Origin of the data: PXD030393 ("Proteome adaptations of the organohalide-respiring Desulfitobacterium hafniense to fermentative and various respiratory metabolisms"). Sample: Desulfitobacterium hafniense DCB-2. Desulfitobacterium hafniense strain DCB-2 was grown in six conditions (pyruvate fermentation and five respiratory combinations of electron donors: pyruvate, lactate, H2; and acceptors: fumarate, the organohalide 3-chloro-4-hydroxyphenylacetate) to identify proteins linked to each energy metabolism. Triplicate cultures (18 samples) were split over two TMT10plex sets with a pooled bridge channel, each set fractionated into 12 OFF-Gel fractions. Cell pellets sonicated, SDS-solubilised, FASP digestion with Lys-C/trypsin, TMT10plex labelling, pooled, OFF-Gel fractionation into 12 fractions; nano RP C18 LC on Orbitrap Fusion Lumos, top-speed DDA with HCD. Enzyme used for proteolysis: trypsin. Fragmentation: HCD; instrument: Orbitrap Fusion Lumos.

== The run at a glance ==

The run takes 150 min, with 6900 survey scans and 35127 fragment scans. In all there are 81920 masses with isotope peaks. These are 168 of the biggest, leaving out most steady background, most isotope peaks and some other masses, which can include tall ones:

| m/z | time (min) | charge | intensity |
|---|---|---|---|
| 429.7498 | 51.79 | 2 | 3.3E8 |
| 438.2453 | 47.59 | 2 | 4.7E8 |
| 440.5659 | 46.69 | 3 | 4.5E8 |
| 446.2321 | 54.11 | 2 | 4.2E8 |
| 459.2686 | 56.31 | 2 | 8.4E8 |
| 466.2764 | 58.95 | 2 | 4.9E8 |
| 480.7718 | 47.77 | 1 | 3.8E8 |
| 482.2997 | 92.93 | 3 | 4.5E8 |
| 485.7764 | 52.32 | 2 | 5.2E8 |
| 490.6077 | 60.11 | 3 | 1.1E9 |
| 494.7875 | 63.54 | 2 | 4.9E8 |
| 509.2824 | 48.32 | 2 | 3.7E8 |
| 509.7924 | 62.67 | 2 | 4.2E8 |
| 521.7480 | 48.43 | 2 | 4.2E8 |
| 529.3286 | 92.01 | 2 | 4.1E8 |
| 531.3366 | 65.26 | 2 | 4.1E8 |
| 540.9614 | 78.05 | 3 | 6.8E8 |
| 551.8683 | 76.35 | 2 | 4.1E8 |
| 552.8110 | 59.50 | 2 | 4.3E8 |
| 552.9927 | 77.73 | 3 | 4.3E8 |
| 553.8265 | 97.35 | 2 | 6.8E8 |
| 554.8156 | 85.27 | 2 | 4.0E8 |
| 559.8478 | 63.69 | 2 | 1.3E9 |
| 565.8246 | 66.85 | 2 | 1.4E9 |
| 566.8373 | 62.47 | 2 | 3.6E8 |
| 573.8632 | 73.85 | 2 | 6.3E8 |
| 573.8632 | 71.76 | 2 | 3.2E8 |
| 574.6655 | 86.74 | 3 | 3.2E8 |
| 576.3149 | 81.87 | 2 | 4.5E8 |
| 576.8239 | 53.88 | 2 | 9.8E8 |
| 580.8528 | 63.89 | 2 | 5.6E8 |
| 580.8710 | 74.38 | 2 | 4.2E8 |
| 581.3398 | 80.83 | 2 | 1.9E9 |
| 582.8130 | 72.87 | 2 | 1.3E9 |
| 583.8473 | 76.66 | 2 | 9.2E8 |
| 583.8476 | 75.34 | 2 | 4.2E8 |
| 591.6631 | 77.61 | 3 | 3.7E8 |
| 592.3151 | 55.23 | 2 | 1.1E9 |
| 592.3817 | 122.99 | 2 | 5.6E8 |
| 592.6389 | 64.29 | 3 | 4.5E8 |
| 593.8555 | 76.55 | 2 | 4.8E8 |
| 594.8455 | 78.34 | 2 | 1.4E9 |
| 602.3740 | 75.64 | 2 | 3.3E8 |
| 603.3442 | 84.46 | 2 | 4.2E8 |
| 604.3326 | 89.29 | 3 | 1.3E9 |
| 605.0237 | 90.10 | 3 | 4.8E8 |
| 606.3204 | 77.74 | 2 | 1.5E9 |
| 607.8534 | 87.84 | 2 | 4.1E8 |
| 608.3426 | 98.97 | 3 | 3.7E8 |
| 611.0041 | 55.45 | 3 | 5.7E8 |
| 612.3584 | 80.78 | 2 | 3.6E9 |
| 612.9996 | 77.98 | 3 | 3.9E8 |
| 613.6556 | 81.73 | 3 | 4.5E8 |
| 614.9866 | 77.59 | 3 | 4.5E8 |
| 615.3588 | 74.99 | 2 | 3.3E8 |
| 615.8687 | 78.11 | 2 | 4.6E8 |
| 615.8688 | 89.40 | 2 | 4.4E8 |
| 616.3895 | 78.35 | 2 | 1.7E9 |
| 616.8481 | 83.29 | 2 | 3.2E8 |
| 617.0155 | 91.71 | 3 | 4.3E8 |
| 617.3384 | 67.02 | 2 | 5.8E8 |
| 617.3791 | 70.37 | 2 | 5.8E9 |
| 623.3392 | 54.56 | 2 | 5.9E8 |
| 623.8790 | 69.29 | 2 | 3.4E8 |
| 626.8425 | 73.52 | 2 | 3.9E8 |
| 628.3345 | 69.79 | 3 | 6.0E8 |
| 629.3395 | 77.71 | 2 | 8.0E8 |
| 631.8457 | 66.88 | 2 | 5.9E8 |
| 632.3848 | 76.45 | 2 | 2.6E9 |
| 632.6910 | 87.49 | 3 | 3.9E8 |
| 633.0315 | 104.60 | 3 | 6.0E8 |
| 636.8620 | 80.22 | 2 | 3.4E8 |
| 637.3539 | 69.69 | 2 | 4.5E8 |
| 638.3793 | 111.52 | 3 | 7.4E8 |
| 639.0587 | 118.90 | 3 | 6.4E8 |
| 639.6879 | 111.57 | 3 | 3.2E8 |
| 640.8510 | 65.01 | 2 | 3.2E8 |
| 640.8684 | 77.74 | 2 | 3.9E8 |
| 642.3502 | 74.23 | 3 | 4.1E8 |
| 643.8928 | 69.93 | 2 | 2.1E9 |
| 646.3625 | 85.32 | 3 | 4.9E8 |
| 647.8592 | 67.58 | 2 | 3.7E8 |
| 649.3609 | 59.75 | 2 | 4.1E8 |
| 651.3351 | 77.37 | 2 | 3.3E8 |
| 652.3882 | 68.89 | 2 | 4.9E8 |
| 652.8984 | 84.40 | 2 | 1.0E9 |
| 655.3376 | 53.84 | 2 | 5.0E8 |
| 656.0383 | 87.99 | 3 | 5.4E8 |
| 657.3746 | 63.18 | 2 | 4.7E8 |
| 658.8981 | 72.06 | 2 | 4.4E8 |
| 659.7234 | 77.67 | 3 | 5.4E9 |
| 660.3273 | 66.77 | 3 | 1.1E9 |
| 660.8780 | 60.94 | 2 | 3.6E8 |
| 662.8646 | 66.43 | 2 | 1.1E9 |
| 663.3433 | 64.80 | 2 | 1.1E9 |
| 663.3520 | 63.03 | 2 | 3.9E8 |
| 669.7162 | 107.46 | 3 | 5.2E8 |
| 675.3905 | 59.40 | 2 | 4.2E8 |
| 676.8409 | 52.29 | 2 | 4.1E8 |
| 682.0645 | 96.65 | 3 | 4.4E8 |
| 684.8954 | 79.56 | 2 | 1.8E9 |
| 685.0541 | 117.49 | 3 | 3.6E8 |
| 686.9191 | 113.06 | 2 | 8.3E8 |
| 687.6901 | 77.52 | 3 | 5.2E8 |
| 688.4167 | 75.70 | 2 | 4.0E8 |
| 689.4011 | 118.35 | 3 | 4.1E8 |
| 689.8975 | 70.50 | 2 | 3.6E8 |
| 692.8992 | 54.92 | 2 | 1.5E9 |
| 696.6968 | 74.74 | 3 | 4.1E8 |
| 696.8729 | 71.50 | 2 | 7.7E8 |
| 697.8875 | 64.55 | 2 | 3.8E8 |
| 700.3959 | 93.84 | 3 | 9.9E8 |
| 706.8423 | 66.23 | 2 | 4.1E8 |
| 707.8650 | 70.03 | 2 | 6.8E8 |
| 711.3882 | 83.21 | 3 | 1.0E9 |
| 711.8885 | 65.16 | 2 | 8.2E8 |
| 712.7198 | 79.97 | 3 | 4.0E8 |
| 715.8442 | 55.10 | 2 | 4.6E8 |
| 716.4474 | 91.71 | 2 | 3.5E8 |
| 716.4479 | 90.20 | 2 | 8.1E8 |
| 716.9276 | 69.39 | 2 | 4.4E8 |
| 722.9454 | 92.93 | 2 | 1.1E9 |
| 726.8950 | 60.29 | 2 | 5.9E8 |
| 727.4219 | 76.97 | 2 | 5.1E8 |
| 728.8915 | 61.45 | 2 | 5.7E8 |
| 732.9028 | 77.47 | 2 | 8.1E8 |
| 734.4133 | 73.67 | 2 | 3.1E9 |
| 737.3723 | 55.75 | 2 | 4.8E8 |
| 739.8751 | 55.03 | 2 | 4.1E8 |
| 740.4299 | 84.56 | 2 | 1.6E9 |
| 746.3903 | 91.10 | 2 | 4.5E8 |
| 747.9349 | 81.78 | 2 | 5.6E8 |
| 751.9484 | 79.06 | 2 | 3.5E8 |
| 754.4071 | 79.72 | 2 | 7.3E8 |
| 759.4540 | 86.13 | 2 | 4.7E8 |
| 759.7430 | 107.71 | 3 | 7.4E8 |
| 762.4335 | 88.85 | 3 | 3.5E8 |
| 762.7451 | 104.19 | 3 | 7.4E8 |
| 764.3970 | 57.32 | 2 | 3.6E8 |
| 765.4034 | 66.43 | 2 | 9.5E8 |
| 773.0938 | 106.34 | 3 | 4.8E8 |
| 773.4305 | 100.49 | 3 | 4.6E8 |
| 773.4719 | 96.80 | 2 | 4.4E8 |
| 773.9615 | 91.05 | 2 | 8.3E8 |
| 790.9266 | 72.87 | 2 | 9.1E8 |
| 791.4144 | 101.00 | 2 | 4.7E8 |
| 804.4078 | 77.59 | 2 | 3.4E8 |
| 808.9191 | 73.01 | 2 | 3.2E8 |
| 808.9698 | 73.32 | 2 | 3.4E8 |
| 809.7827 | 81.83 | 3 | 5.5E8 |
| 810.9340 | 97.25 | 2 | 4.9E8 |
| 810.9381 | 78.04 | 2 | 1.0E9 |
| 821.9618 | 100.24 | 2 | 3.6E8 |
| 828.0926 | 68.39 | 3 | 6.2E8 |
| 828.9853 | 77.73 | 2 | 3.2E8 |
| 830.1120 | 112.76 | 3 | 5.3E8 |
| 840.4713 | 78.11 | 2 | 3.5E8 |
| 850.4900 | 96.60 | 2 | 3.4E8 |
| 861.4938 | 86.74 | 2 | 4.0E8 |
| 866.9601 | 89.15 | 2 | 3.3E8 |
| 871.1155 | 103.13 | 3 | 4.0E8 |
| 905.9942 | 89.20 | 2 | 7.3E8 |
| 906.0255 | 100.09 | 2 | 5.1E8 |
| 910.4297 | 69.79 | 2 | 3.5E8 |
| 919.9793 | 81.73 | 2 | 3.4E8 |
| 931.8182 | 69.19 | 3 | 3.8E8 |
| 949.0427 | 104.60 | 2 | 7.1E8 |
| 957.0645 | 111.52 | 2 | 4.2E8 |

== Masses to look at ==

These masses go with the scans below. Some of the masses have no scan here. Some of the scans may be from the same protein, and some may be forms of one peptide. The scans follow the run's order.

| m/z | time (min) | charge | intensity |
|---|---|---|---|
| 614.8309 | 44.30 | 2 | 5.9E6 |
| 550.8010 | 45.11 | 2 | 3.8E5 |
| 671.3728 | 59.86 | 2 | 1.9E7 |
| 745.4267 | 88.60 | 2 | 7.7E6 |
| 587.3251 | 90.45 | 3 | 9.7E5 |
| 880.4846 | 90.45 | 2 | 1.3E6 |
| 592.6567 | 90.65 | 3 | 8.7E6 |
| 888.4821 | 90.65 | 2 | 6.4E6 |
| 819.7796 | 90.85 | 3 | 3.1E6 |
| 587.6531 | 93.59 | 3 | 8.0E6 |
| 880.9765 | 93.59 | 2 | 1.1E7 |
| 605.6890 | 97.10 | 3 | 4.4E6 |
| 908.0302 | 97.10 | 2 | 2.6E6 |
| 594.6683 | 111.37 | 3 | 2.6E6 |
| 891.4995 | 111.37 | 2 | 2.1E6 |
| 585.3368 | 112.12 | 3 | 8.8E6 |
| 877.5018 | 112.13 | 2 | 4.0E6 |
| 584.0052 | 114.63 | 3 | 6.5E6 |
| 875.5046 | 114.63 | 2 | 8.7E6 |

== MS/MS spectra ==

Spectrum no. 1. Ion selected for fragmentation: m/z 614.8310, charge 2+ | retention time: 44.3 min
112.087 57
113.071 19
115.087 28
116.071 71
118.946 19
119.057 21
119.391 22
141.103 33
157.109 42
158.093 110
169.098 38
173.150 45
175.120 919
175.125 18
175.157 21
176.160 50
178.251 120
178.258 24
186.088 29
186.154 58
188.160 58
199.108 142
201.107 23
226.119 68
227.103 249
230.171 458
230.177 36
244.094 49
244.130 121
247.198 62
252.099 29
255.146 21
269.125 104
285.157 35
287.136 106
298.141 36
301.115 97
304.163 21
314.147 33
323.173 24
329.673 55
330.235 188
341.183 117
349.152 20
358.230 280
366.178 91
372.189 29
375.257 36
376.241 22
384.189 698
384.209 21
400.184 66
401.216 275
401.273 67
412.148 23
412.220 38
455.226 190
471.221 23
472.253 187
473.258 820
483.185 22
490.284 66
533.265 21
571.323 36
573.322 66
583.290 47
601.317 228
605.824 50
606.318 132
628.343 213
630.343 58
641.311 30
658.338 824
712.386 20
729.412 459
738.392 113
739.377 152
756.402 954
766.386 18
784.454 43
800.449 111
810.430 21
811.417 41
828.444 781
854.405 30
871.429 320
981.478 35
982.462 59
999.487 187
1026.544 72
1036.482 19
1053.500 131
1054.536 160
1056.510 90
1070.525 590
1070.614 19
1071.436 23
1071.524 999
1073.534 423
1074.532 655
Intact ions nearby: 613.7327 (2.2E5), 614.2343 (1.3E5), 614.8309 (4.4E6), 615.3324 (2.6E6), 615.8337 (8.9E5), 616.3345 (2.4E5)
Best match: (+229.16)-QDQGVAPER
P(correct): 99%
Protein: Rhodanese domain protein (Dhaf_3866, B8FS94)
Assigned peaks:
112.087	R-NH3 immonium
141.103	int. AP-CO
157.109	y1-H2O
158.093	y1-NH3
169.098	int. AP
175.120	y1
186.088	int. QG
199.108	int. PE-CO
227.103	int. PE
230.171	cleaved tag
244.094	int. DQ
285.157	int. QGV
287.136	y2-NH3
298.141	int. APE
301.115	int. DQG
304.163	y2
330.235	a1
358.230	b1
384.189	y3-NH3
400.184	int. DQGV
401.216	y3
455.226	y4-NH3
472.253	y4
473.258	b2
571.323	y5
573.322	a3
601.317	b3
605.824	parent-H2O^2
606.318	parent-NH3^2
628.343	y6
630.343	a4
641.311	b4-NH3
658.338	b4
738.392	y7-H2O
739.377	y7-NH3
756.402	y7
800.449	a6
810.430	b6-H2O
811.417	b6-NH3
828.444	b6
854.405	y8-NH3
871.429	y8
1026.544	a8
1054.536	b8

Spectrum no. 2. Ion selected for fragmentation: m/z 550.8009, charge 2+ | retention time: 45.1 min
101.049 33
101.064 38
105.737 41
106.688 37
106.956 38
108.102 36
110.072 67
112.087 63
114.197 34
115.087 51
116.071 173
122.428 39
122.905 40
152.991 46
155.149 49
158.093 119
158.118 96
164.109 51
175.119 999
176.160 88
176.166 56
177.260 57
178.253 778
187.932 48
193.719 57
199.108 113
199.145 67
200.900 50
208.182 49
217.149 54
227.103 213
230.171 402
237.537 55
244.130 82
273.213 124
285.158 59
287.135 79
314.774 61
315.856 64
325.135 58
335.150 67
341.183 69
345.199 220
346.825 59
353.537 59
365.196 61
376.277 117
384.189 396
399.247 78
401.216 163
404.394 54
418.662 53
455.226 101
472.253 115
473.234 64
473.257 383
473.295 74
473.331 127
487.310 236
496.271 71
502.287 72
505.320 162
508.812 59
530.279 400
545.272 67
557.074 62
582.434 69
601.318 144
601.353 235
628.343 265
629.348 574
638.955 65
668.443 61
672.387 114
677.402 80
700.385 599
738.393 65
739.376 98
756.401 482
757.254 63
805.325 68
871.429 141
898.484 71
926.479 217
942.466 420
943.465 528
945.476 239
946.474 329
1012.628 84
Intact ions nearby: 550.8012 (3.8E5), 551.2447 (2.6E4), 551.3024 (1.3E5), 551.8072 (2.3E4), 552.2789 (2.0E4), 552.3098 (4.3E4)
Compared with scan 1, the neutral mass is about 128.06 Da lighter. Shared peaks include scan 1's y1, y3, y4, y6 and y7. Shifted by that mass: that scan's b2 to 345.199 (b1 here), b3 to 473.257 (b2 here), b4 to 530.279 (b3 here), b6 to 700.385 (b5 here), b8 to 926.479 (b7 here).
Best match: (+229.16)-DQGVAPER
P(correct): 98%
Protein: Rhodanese domain protein (Dhaf_3866, B8FS94)
Assigned peaks:
112.087	R-NH3 immonium
158.093	y1-NH3
175.119	y1
199.108	int. PE-CO
227.103	int. PE
230.171	cleaved tag
285.158	int. QGV
287.135	y2-NH3
345.199	b1
384.189	y3-NH3
401.216	y3
455.226	y4-NH3
472.253	y4
473.257	b2
502.287	a3
530.279	b3
601.353	a4
628.343	y6
629.348	b4
672.387	a5
700.385	b5
738.393	y7-H2O
739.376	y7-NH3
756.401	y7
898.484	a7
926.479	b7

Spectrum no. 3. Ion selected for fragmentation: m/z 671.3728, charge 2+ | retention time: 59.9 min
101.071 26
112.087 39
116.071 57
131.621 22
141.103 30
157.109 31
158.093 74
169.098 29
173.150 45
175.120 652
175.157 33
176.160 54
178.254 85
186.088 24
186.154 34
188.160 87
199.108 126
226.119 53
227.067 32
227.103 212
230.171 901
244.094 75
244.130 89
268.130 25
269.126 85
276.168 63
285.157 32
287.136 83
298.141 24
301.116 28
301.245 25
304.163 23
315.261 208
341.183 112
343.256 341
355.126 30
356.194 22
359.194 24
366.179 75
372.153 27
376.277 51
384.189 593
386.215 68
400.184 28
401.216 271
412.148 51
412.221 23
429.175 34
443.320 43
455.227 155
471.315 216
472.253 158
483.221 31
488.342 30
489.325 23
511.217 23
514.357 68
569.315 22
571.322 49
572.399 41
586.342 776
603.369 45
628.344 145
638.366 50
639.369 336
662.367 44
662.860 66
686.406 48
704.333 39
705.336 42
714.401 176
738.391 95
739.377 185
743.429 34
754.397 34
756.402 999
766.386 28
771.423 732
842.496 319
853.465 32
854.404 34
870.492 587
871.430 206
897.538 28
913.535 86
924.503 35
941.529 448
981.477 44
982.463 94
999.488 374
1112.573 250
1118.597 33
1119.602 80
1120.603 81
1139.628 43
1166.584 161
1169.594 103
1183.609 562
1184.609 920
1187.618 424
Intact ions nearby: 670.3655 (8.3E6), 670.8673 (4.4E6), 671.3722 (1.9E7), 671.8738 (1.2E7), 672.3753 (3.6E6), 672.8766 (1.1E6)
Compared with scan 1, this peptide measures about 113.08 Da heavier. Recurring here: that scan's y1, y2, y3, y4, y5, y6, y7 and y8. Shifted by that mass: that scan's b1 to 471.315 (b2 here), b2 to 586.342 (b3 here), b3 to 714.401 (b4 here), b4 to 771.423 (b5 here), b6 to 941.529 (b7 here).
Best match: (+229.16)-LQDQGVAPER
P(correct): 99%
Protein: Rhodanese domain protein (Dhaf_3866, B8FS94)
Assigned peaks:
101.071	Q immonium
112.087	R-NH3 immonium
141.103	int. AP-CO
157.109	y1-H2O
158.093	y1-NH3
169.098	int. AP
175.120	y1
186.088	int. QG
199.108	int. PE-CO
227.103	int. PE
230.171	cleaved tag
244.094	int. QD
285.157	int. QGV
287.136	y2-NH3
298.141	int. APE
301.116	int. DQG
304.163	y2
315.261	a1
343.256	b1
356.194	int. QGVA
372.153	int. QDQ
384.189	y3-NH3
400.184	int. DQGV
401.216	y3
429.175	int. QDQG
443.320	a2
455.227	y4-NH3
471.315	b2
472.253	y4
569.315	b3-NH3
571.322	y5
586.342	b3
628.344	y6
662.367	parent-H2O^2
662.860	parent-NH3^2
686.406	a4
714.401	b4
738.391	y7-H2O
739.377	y7-NH3
743.429	a5
754.397	b5-NH3
756.402	y7
771.423	b5
842.496	a6
853.465	b6-NH3
854.404	y8-NH3
870.492	b6
871.430	y8
913.535	a7
924.503	b7-NH3
941.529	b7
981.477	y9-H2O
982.463	y9-NH3
999.488	y9

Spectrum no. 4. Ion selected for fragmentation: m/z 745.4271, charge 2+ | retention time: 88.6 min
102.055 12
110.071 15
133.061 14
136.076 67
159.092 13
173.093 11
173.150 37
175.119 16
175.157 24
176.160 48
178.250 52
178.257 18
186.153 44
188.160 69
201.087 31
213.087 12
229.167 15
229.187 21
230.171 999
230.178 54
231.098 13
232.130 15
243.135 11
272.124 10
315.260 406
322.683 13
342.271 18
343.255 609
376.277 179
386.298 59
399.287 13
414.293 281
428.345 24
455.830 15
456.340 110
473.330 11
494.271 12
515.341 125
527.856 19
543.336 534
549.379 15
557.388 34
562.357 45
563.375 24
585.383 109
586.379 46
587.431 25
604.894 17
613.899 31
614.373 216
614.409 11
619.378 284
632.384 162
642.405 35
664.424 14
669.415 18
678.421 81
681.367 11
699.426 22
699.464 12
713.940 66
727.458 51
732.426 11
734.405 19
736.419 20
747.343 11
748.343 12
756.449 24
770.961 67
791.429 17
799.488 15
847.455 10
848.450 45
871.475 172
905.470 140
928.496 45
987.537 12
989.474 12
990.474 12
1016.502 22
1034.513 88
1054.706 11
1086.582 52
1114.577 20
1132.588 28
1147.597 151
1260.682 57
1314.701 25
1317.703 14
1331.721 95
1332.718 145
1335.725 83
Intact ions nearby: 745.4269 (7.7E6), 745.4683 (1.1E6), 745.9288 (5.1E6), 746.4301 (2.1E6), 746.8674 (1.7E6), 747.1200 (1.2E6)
Best match: (+229.16)-ILEGGGDGWK(+229.16)
P(correct): 99%
Protein: Rhodanese domain protein (Dhaf_3866, B8FS94)
Assigned peaks:
102.055	E immonium
159.092	W immonium
230.171	cleaved tag
315.260	a1
343.255	b1
376.277	y1
428.345	a2
456.340	b2
557.388	a3
562.357	y2
585.383	b3
614.409	a4
619.378	y3
642.405	b4
699.426	b5
734.405	y4
736.419	parent-H2O^2
756.449	b6
791.429	y5
848.450	y6
871.475	b7
905.470	y7
928.496	b8
1016.502	y8-H2O
1034.513	y8
1086.582	a9
1114.577	b9
1147.597	y9

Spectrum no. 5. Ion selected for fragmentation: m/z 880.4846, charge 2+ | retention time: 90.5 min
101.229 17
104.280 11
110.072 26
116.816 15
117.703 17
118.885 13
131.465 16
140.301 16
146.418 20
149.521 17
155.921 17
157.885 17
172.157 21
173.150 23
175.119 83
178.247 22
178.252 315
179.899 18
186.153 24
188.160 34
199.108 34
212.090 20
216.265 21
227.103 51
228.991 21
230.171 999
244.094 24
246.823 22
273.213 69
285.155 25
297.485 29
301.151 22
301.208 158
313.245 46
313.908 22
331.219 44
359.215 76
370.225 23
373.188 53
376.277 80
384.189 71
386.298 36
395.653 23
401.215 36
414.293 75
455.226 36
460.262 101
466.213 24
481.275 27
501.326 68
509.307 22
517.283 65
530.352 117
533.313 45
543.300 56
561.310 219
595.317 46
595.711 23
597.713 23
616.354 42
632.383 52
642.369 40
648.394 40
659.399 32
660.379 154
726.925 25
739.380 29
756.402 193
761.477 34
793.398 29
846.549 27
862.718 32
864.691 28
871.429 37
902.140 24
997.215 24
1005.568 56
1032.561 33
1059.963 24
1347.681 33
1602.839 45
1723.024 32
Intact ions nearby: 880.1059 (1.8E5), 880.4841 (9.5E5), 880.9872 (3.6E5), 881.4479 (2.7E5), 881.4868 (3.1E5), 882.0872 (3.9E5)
Relative to scan 3, the neutral mass is about 418.22 Da heavier. Shared peaks include that scan's y1, y3, y7 and y8. Shifted by that mass: that scan's b1 to 761.477 (b5 here).
Best match: (+229.16)-AISFLQDQGVAPER
P(correct): 99%
Protein: Rhodanese domain protein (Dhaf_3866, B8FS94)
Assigned peaks:
175.119	y1
230.171	cleaved tag
273.213	a1
285.155	int. QGV
301.208	b1
384.189	y3-NH3
386.298	a2
401.215	y3
414.293	b2
455.226	y4-NH3
501.326	b3
648.394	b4
739.380	y7-NH3
756.402	y7
761.477	b5
871.429	y8

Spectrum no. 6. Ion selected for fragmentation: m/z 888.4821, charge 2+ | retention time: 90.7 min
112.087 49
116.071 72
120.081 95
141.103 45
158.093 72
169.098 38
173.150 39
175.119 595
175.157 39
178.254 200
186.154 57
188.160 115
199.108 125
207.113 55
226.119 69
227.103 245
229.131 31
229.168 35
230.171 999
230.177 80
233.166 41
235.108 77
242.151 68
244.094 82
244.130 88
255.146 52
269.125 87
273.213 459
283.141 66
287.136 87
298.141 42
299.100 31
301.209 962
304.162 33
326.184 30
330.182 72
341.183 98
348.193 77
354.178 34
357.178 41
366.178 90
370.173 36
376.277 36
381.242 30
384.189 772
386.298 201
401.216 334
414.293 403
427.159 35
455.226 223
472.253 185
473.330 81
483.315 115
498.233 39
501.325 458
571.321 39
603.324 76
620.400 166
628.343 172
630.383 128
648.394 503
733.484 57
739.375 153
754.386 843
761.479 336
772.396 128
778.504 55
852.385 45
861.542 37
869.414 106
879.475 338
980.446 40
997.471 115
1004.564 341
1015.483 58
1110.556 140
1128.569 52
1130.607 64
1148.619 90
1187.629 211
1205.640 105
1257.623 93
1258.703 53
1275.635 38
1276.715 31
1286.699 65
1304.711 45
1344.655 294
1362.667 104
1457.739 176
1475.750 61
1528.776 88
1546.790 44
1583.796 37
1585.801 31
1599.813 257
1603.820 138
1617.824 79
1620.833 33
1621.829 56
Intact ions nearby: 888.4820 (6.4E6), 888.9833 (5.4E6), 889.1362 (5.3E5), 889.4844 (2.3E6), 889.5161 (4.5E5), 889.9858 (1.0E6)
Best match: no peptide assigned

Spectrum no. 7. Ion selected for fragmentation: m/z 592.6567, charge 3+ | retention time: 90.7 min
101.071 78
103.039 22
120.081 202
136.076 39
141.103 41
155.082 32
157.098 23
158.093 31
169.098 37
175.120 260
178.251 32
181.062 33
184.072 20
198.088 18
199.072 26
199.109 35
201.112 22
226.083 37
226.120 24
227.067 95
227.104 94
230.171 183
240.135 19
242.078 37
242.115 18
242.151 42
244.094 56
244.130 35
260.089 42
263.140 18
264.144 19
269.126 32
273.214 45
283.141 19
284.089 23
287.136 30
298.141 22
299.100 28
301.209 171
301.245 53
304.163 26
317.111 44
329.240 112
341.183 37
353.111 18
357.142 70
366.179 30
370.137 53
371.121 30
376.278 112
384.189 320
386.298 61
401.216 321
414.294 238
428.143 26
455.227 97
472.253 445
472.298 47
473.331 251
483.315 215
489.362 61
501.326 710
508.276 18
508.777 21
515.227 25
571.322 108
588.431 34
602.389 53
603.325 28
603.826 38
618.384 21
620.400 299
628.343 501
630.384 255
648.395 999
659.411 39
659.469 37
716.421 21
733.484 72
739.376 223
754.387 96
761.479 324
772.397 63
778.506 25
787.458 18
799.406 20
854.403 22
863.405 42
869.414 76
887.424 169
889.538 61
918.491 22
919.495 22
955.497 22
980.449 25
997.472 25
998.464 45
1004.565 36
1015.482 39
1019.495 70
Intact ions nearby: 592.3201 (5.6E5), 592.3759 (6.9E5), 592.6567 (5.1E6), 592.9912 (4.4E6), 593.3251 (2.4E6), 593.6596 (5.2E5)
Best match: no reliable match

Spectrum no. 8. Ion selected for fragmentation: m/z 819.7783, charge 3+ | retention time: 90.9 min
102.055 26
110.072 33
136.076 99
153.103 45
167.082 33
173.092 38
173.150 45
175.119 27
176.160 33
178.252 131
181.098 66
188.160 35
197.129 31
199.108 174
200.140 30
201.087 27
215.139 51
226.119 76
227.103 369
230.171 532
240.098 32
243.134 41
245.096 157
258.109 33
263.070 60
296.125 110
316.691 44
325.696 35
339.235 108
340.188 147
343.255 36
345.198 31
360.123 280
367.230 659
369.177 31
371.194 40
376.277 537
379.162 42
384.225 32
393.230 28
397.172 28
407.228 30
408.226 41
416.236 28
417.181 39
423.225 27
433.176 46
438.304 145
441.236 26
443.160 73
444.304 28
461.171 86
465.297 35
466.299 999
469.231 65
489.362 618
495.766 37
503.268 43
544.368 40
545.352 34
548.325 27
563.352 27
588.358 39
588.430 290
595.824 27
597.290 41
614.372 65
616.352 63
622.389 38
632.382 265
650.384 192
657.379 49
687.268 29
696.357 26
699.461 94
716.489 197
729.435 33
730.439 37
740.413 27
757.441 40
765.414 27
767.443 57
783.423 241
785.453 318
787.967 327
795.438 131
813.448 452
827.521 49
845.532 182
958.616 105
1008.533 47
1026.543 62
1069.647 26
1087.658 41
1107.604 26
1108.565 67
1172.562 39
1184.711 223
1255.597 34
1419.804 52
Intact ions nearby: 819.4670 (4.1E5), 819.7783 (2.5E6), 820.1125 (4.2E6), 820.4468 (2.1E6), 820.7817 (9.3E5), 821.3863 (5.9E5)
Best match: (+229.16)-HVPSYPM(+15.99)DTPELEQVLK(+229.16)
P(correct): 90%
Competing matches: (+229.16)-HVPSYP(+15.99)MDTPELEQVLK(+229.16) - 10%
The fragments leave the site open.
Protein: Rhodanese domain protein (Dhaf_3866, B8FS94)
Assigned peaks under the best match:
102.055	E immonium
110.072	H immonium
136.076	Y immonium
181.098	int. TP-H2O
197.129	int. VP
199.108	int. TP
215.139	int. EL-CO
227.103	int. PE
230.171	cleaved tag
240.098	int. EQ-H2O
243.134	int. EL
245.096	int. PM(+15.99)
258.109	int. EQ
263.070	int. M(+15.99)D
316.691	b4-H2O^2
325.696	b4^2
339.235	a1
340.188	int. PEL
360.123	int. PM(+15.99)D
367.230	b1
371.194	int. LEQ
376.277	y1
407.228	b5^2
438.304	a2
441.236	int. TPEL
461.171	int. PM(+15.99)DT
466.299	b2
469.231	int. PELE
489.362	y2
563.352	b3
588.430	y3
597.290	int. PELEQ
622.389	a4
650.384	b4
687.268	int. PM(+15.99)DTPE
696.357	int. PELEQV
699.461	y4-NH3
716.489	y4
765.414	y11-H2O^2
785.453	a5
795.438	b5-H2O
813.448	b5
827.521	y5-H2O
845.532	y5
958.616	y6
1069.647	y7-H2O
1087.658	y7
1108.565	b8-CH4SO
1172.562	b8
1184.711	y8
1255.597	b9-H2O

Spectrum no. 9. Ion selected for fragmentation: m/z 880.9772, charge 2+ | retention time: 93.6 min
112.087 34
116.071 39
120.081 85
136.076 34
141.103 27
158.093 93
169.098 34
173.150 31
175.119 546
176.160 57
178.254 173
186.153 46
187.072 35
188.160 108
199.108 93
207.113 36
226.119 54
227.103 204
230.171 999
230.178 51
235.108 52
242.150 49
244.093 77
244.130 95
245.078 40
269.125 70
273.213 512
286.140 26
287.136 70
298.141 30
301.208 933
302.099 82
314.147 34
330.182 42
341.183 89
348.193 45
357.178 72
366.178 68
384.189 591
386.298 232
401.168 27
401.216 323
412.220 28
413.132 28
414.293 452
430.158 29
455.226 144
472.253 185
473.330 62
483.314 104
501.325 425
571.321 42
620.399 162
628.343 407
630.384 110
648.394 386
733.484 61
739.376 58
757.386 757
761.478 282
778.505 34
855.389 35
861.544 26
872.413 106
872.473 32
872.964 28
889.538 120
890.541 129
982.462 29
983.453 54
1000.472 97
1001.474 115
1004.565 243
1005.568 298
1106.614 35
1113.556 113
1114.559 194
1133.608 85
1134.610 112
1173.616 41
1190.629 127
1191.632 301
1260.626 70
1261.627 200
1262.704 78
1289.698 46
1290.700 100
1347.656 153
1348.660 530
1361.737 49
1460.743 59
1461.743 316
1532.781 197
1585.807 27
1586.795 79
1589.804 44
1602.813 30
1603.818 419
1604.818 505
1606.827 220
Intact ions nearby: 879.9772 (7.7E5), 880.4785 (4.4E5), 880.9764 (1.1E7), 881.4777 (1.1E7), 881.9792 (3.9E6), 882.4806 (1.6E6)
Against scan 5, the neutral mass is about 0.99 Da heavier. Shared peaks include that scan's b1, b2, b3, b4, b5, y1 and y3. Shifted by that mass: scan 5's y7 to 757.386, y8 to 872.413.
Best match: (+229.16)-AISFLQDQ(+0.98)GVAPER
P(correct): 99%
Protein: Rhodanese domain protein (Dhaf_3866, B8FS94)
Assigned peaks:
112.087	R-NH3 immonium
120.081	F immonium
141.103	int. AP-CO
158.093	y1-NH3
169.098	int. AP
175.119	y1
187.072	int. Q(+0.98)G
199.108	int. PE-CO
207.113	int. SF-CO
227.103	int. PE
230.171	cleaved tag
235.108	int. SF
242.150	int. LQ
244.093	int. QD
245.078	int. DQ(+0.98)
273.213	a1
286.140	int. Q(+0.98)GV
287.136	y2-NH3
298.141	int. APE
301.208	b1
302.099	int. DQ(+0.98)G
330.182	int. ISF-H2O
348.193	int. ISF
357.178	int. LQD
384.189	y3-NH3
386.298	a2
401.168	int. DQ(+0.98)GV
401.216	y3
414.293	b2
430.158	int. QDQ(+0.98)G
455.226	y4-NH3
472.253	y4
473.330	a3
483.314	b3-H2O
501.325	b3
571.321	y5
620.399	a4
628.343	y6
630.384	b4-H2O
648.394	b4
733.484	a5
739.376	y7-H2O
757.386	y7
761.478	b5
855.389	y8-NH3
861.544	a6
872.413	y8
889.538	b6
890.541	b6 M+1
982.462	y9-H2O
983.453	y9-NH3
1000.472	y9
1001.474	y9 M+1
1004.565	b7
1005.568	b7 M+1
1113.556	y10
1133.608	b8
1134.610	b8 M+1
1190.629	b9
1260.626	y11
1289.698	b10
1347.656	y12
1460.743	y13

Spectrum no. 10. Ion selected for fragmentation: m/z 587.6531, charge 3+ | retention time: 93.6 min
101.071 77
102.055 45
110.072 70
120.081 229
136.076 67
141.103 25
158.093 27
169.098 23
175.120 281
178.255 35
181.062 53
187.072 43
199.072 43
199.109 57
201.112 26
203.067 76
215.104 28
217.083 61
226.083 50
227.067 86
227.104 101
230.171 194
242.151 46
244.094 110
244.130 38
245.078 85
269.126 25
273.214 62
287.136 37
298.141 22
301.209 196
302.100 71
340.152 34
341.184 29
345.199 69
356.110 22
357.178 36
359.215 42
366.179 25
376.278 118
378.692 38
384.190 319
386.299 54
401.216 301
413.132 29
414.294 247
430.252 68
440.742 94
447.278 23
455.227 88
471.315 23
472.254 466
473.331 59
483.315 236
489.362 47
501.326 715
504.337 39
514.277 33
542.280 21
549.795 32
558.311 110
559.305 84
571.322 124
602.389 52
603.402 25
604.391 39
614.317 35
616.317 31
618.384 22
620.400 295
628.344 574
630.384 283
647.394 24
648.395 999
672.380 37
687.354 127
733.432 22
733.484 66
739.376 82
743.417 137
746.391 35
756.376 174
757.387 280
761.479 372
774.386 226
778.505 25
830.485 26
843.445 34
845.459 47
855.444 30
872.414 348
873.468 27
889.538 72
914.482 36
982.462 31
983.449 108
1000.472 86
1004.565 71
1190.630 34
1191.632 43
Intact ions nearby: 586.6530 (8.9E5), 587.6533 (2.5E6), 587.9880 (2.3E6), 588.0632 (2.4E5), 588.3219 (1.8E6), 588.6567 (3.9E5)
Same neutral mass as scan 9, at another charge and at about the same time. Shared peaks include scan 9's y1, y3, y4, y5, y6, y7, y8 and y9.
Best match: (+229.16)-AISFLQDQ(+0.98)GVAPER
P(correct): 99%
Protein: Rhodanese domain protein (Dhaf_3866, B8FS94)
Assigned peaks:
101.071	Q immonium
102.055	E immonium
120.081	F immonium
141.103	int. AP-CO
158.093	y1-NH3
169.098	int. AP
175.120	y1
187.072	int. Q(+0.98)G
199.109	int. PE-CO
201.112	y3^2
217.083	int. DQ(+0.98)-CO
227.104	int. PE
230.171	cleaved tag
242.151	int. LQ
244.094	int. QD
245.078	int. DQ(+0.98)
273.214	a1
287.136	y2-NH3
298.141	int. APE
301.209	b1
302.100	int. DQ(+0.98)G
357.178	int. LQD
384.190	y3-NH3
386.299	a2
401.216	y3
414.294	b2
455.227	y4-NH3
472.254	y4
473.331	a3
483.315	b3-H2O
501.326	b3
571.322	y5
620.400	a4
628.344	y6
630.384	b4-H2O
648.395	b4
733.484	a5
739.376	y7-H2O
757.387	y7
761.479	b5
872.414	y8
889.538	b6
982.462	y9-H2O
983.449	y9-NH3
1000.472	y9
1004.565	b7
1190.630	b9
1191.632	b9 M+1

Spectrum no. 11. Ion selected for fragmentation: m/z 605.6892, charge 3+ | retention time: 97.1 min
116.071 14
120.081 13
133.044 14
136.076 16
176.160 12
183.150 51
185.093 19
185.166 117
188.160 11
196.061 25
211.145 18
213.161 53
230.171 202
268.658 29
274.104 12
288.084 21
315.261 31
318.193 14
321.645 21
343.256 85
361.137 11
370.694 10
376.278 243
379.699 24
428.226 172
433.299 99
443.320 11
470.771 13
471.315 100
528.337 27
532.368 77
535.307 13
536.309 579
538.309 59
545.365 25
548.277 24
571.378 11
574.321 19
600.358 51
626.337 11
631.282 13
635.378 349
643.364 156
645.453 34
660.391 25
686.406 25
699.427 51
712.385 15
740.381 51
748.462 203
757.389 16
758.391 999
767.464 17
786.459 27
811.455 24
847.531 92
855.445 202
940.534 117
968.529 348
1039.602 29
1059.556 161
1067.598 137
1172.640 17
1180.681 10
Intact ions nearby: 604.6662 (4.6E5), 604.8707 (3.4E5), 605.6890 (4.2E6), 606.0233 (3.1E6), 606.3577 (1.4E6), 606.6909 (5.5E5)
Best match: (+229.16)-LQGDDPIVIVC(+57.02)K(+229.16)
P(correct): 99%
Protein: Rhodanese domain protein (Dhaf_3866, B8FS94)
Assigned peaks:
133.044	C(cam) immonium
183.150	int. PI-CO
185.166	int. IV-CO
211.145	int. PI
213.161	int. IV
230.171	cleaved tag
268.658	y2^2
288.084	int. GDD
315.261	a1
318.193	y3^2
343.256	b1
376.278	y1
443.320	a2
471.315	b2
528.337	b3
536.309	y2
626.337	b4-NH3
635.378	y3
643.364	b4
740.381	b5-H2O
748.462	y4
758.391	b5
847.531	y5
855.445	b6
940.534	a7
968.529	b7
1039.602	a8
1067.598	b8
1180.681	b9

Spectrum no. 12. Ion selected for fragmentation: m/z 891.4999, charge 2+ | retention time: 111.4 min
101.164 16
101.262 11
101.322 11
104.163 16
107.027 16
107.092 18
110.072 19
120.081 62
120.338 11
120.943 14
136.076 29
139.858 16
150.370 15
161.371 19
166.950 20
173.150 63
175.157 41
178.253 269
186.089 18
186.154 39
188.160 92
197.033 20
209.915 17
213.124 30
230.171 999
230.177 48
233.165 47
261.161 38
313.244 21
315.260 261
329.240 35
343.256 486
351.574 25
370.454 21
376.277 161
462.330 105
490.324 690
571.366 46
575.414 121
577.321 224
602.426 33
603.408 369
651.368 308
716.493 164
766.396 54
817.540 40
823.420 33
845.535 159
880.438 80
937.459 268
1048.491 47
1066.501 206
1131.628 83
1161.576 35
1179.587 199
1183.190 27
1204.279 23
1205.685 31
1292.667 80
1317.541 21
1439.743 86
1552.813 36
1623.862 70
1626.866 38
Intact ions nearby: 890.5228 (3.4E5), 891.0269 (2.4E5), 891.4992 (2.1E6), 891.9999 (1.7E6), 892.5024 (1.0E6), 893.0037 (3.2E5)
Relative to scan 4, this peptide measures about 292.15 Da heavier. Shared peaks include scan 4's b1 and y1. Shifted by that mass: that scan's y9 to 1439.743 (y11 here).
Best match: (+229.16)-LFILEGGGDGW(+31.99)K(+229.16)
P(correct): 90%
Protein: Rhodanese domain protein (Dhaf_3866, B8FS94)
Assigned peaks:
120.081	F immonium
230.171	cleaved tag
233.165	int. FI-CO
261.161	int. FI
315.260	a1
343.256	b1
376.277	y1
462.330	a2
490.324	b2
575.414	a3
577.321	y2-NH3
603.408	b3
651.368	y3
716.493	b4
766.396	y4
817.540	a5
823.420	y5
845.535	b5
880.438	y6
937.459	y7
1048.491	y8-H2O
1066.501	y8
1131.628	b9
1161.576	y9-H2O
1179.587	y9
1292.667	y10
1439.743	y11

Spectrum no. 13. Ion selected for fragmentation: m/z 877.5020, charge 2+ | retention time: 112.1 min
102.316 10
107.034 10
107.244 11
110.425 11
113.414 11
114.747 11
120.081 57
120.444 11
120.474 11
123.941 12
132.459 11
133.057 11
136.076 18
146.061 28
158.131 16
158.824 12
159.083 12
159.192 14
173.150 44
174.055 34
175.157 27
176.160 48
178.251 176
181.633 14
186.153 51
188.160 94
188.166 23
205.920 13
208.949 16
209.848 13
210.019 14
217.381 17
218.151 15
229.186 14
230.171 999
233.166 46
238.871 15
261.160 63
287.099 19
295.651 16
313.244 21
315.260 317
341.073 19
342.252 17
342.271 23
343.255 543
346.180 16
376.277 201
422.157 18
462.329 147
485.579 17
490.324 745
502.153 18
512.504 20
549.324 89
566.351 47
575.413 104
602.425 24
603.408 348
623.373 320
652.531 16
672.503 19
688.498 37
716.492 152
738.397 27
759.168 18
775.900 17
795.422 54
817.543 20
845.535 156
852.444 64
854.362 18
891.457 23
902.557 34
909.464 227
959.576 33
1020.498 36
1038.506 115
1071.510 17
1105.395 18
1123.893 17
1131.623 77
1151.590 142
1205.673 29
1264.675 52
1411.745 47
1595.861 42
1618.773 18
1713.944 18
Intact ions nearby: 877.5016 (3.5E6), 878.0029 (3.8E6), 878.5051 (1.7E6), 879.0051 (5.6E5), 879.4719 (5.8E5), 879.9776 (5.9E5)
Against scan 12, the neutral mass is about 28.00 Da lighter. The peaks in common include scan 12's b1, b2, b3, b4, b5, b9 and y1. Shifted by that mass: that scan's y3 to 623.373, y4 to 738.397, y5 to 795.422, y6 to 852.444, y7 to 909.464.
Best match: (+229.16)-LFILEGGGDGW(+3.99)K(+229.16)
P(correct): 90%
Protein: Rhodanese domain protein (Dhaf_3866, B8FS94)
Assigned peaks:
120.081	F immonium
230.171	cleaved tag
233.166	int. FI-CO
261.160	int. FI
287.099	int. GGGD
315.260	a1
343.255	b1
376.277	y1
462.329	a2
490.324	b2
549.324	y2-NH3
566.351	y2
575.413	a3
603.408	b3
623.373	y3
688.498	a4
716.492	b4
738.397	y4
795.422	y5
817.543	a5
845.535	b5
852.444	y6
891.457	y7-H2O
902.557	b6
909.464	y7
959.576	b7
1020.498	y8-H2O
1038.506	y8
1131.623	b9
1151.590	y9
1264.675	y10
1411.745	y11

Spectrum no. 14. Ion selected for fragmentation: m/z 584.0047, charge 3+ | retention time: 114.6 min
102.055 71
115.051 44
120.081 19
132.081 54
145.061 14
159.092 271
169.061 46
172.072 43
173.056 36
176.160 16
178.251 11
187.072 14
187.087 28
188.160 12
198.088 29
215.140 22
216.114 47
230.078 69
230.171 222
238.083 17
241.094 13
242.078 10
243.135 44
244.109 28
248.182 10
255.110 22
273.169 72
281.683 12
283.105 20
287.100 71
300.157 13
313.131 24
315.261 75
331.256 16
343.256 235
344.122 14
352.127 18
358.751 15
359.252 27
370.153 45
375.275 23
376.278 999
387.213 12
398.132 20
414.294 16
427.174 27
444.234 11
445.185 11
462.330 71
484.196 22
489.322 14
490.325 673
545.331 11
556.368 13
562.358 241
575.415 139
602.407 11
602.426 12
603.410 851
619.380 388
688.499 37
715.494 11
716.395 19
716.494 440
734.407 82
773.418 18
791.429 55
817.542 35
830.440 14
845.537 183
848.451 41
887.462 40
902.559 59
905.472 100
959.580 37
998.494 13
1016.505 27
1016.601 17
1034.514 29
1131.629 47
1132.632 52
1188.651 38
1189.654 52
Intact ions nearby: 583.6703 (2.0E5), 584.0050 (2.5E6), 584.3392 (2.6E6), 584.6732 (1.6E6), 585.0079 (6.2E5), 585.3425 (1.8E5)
Relative to scan 13, this peptide measures about 4.00 Da lighter. The peaks in common include scan 13's b2, b3, b4, b5, b6, b7, b9 and y1. Moved by the same mass: scan 13's y2 to 562.358, y3 to 619.380, y4 to 734.407, y5 to 791.429, y6 to 848.451.
Best match: (+229.16)-LFILEGGGDGWK(+229.16)
P(correct): 99%
Protein: Rhodanese domain protein (Dhaf_3866, B8FS94)
Assigned peaks:
102.055	E immonium
115.051	int. GG
120.081	F immonium
145.061	int. GD-CO
159.092	W immonium
169.061	int. EG-H2O
172.072	int. GGG
173.056	int. GD
187.072	int. EG
215.140	int. LE-CO
216.114	int. GW-CO
230.078	int. GGD
230.171	cleaved tag
243.135	int. LE
244.109	int. GW
273.169	y2-NH3^2
281.683	y2^2
287.100	int. GGGD
300.157	int. LEG
315.261	a1
343.256	b1
359.252	y1-NH3
376.278	y1
387.213	y5-H2O^2
444.234	y7-H2O^2
462.330	a2
490.325	b2
545.331	y2-NH3
562.358	y2
575.415	a3
603.410	b3
619.380	y3
688.499	a4
716.395	y4-H2O
716.494	b4
734.407	y4
773.418	y5-H2O
791.429	y5
817.542	a5
830.440	y6-H2O
845.537	b5
848.451	y6
887.462	y7-H2O
902.559	b6
905.472	y7
959.580	b7
1016.505	y8-H2O
1016.601	b8
1034.514	y8
1131.629	b9
1132.632	b9 M+1
1188.651	b10
1189.654	b10 M+1

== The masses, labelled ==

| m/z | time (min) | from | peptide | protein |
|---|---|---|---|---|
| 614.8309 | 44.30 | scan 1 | (+229.16)-QDQGVAPER | Rhodanese domain protein (B8FS94) |
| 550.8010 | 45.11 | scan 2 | (+229.16)-DQGVAPER | Rhodanese domain protein (B8FS94) |
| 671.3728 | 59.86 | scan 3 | (+229.16)-LQDQGVAPER | Rhodanese domain protein (B8FS94) |
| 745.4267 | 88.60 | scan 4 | (+229.16)-ILEGGGDGWK(+229.16) | Rhodanese domain protein (B8FS94) |
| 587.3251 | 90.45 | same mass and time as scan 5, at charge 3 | (+229.16)-AISFLQDQGVAPER | Rhodanese domain protein (B8FS94) |
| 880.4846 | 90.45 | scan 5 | (+229.16)-AISFLQDQGVAPER | Rhodanese domain protein (B8FS94) |
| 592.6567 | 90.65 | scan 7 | not assigned | - |
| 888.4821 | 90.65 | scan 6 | not assigned | - |
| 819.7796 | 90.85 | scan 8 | (+229.16)-HVPSYPM(+15.99)DTPELEQVLK(+229.16) (site uncertain) | Rhodanese domain protein (B8FS94) |
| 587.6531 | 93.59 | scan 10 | (+229.16)-AISFLQDQ(+0.98)GVAPER | Rhodanese domain protein (B8FS94) |
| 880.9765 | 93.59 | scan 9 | (+229.16)-AISFLQDQ(+0.98)GVAPER | Rhodanese domain protein (B8FS94) |
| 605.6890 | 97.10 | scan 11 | (+229.16)-LQGDDPIVIVC(+57.02)K(+229.16) | Rhodanese domain protein (B8FS94) |
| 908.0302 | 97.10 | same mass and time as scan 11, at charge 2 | (+229.16)-LQGDDPIVIVC(+57.02)K(+229.16) | Rhodanese domain protein (B8FS94) |
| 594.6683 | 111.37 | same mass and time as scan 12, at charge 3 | (+229.16)-LFILEGGGDGW(+31.99)K(+229.16) | Rhodanese domain protein (B8FS94) |
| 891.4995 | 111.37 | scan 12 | (+229.16)-LFILEGGGDGW(+31.99)K(+229.16) | Rhodanese domain protein (B8FS94) |
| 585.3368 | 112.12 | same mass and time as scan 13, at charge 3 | (+229.16)-LFILEGGGDGW(+3.99)K(+229.16) | Rhodanese domain protein (B8FS94) |
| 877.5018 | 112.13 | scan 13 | (+229.16)-LFILEGGGDGW(+3.99)K(+229.16) | Rhodanese domain protein (B8FS94) |
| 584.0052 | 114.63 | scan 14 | (+229.16)-LFILEGGGDGWK(+229.16) | Rhodanese domain protein (B8FS94) |
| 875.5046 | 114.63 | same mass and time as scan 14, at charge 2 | (+229.16)-LFILEGGGDGWK(+229.16) | Rhodanese domain protein (B8FS94) |

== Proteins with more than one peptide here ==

- Scans 1, 2, 3, 4, 5, 8, 9, 10, 11, 12, 13 and 14: 8 peptides of Rhodanese domain protein (Dhaf_3866, B8FS94). These scans cover residues 84-100, 106-117 and 126-151 of its 166 residues.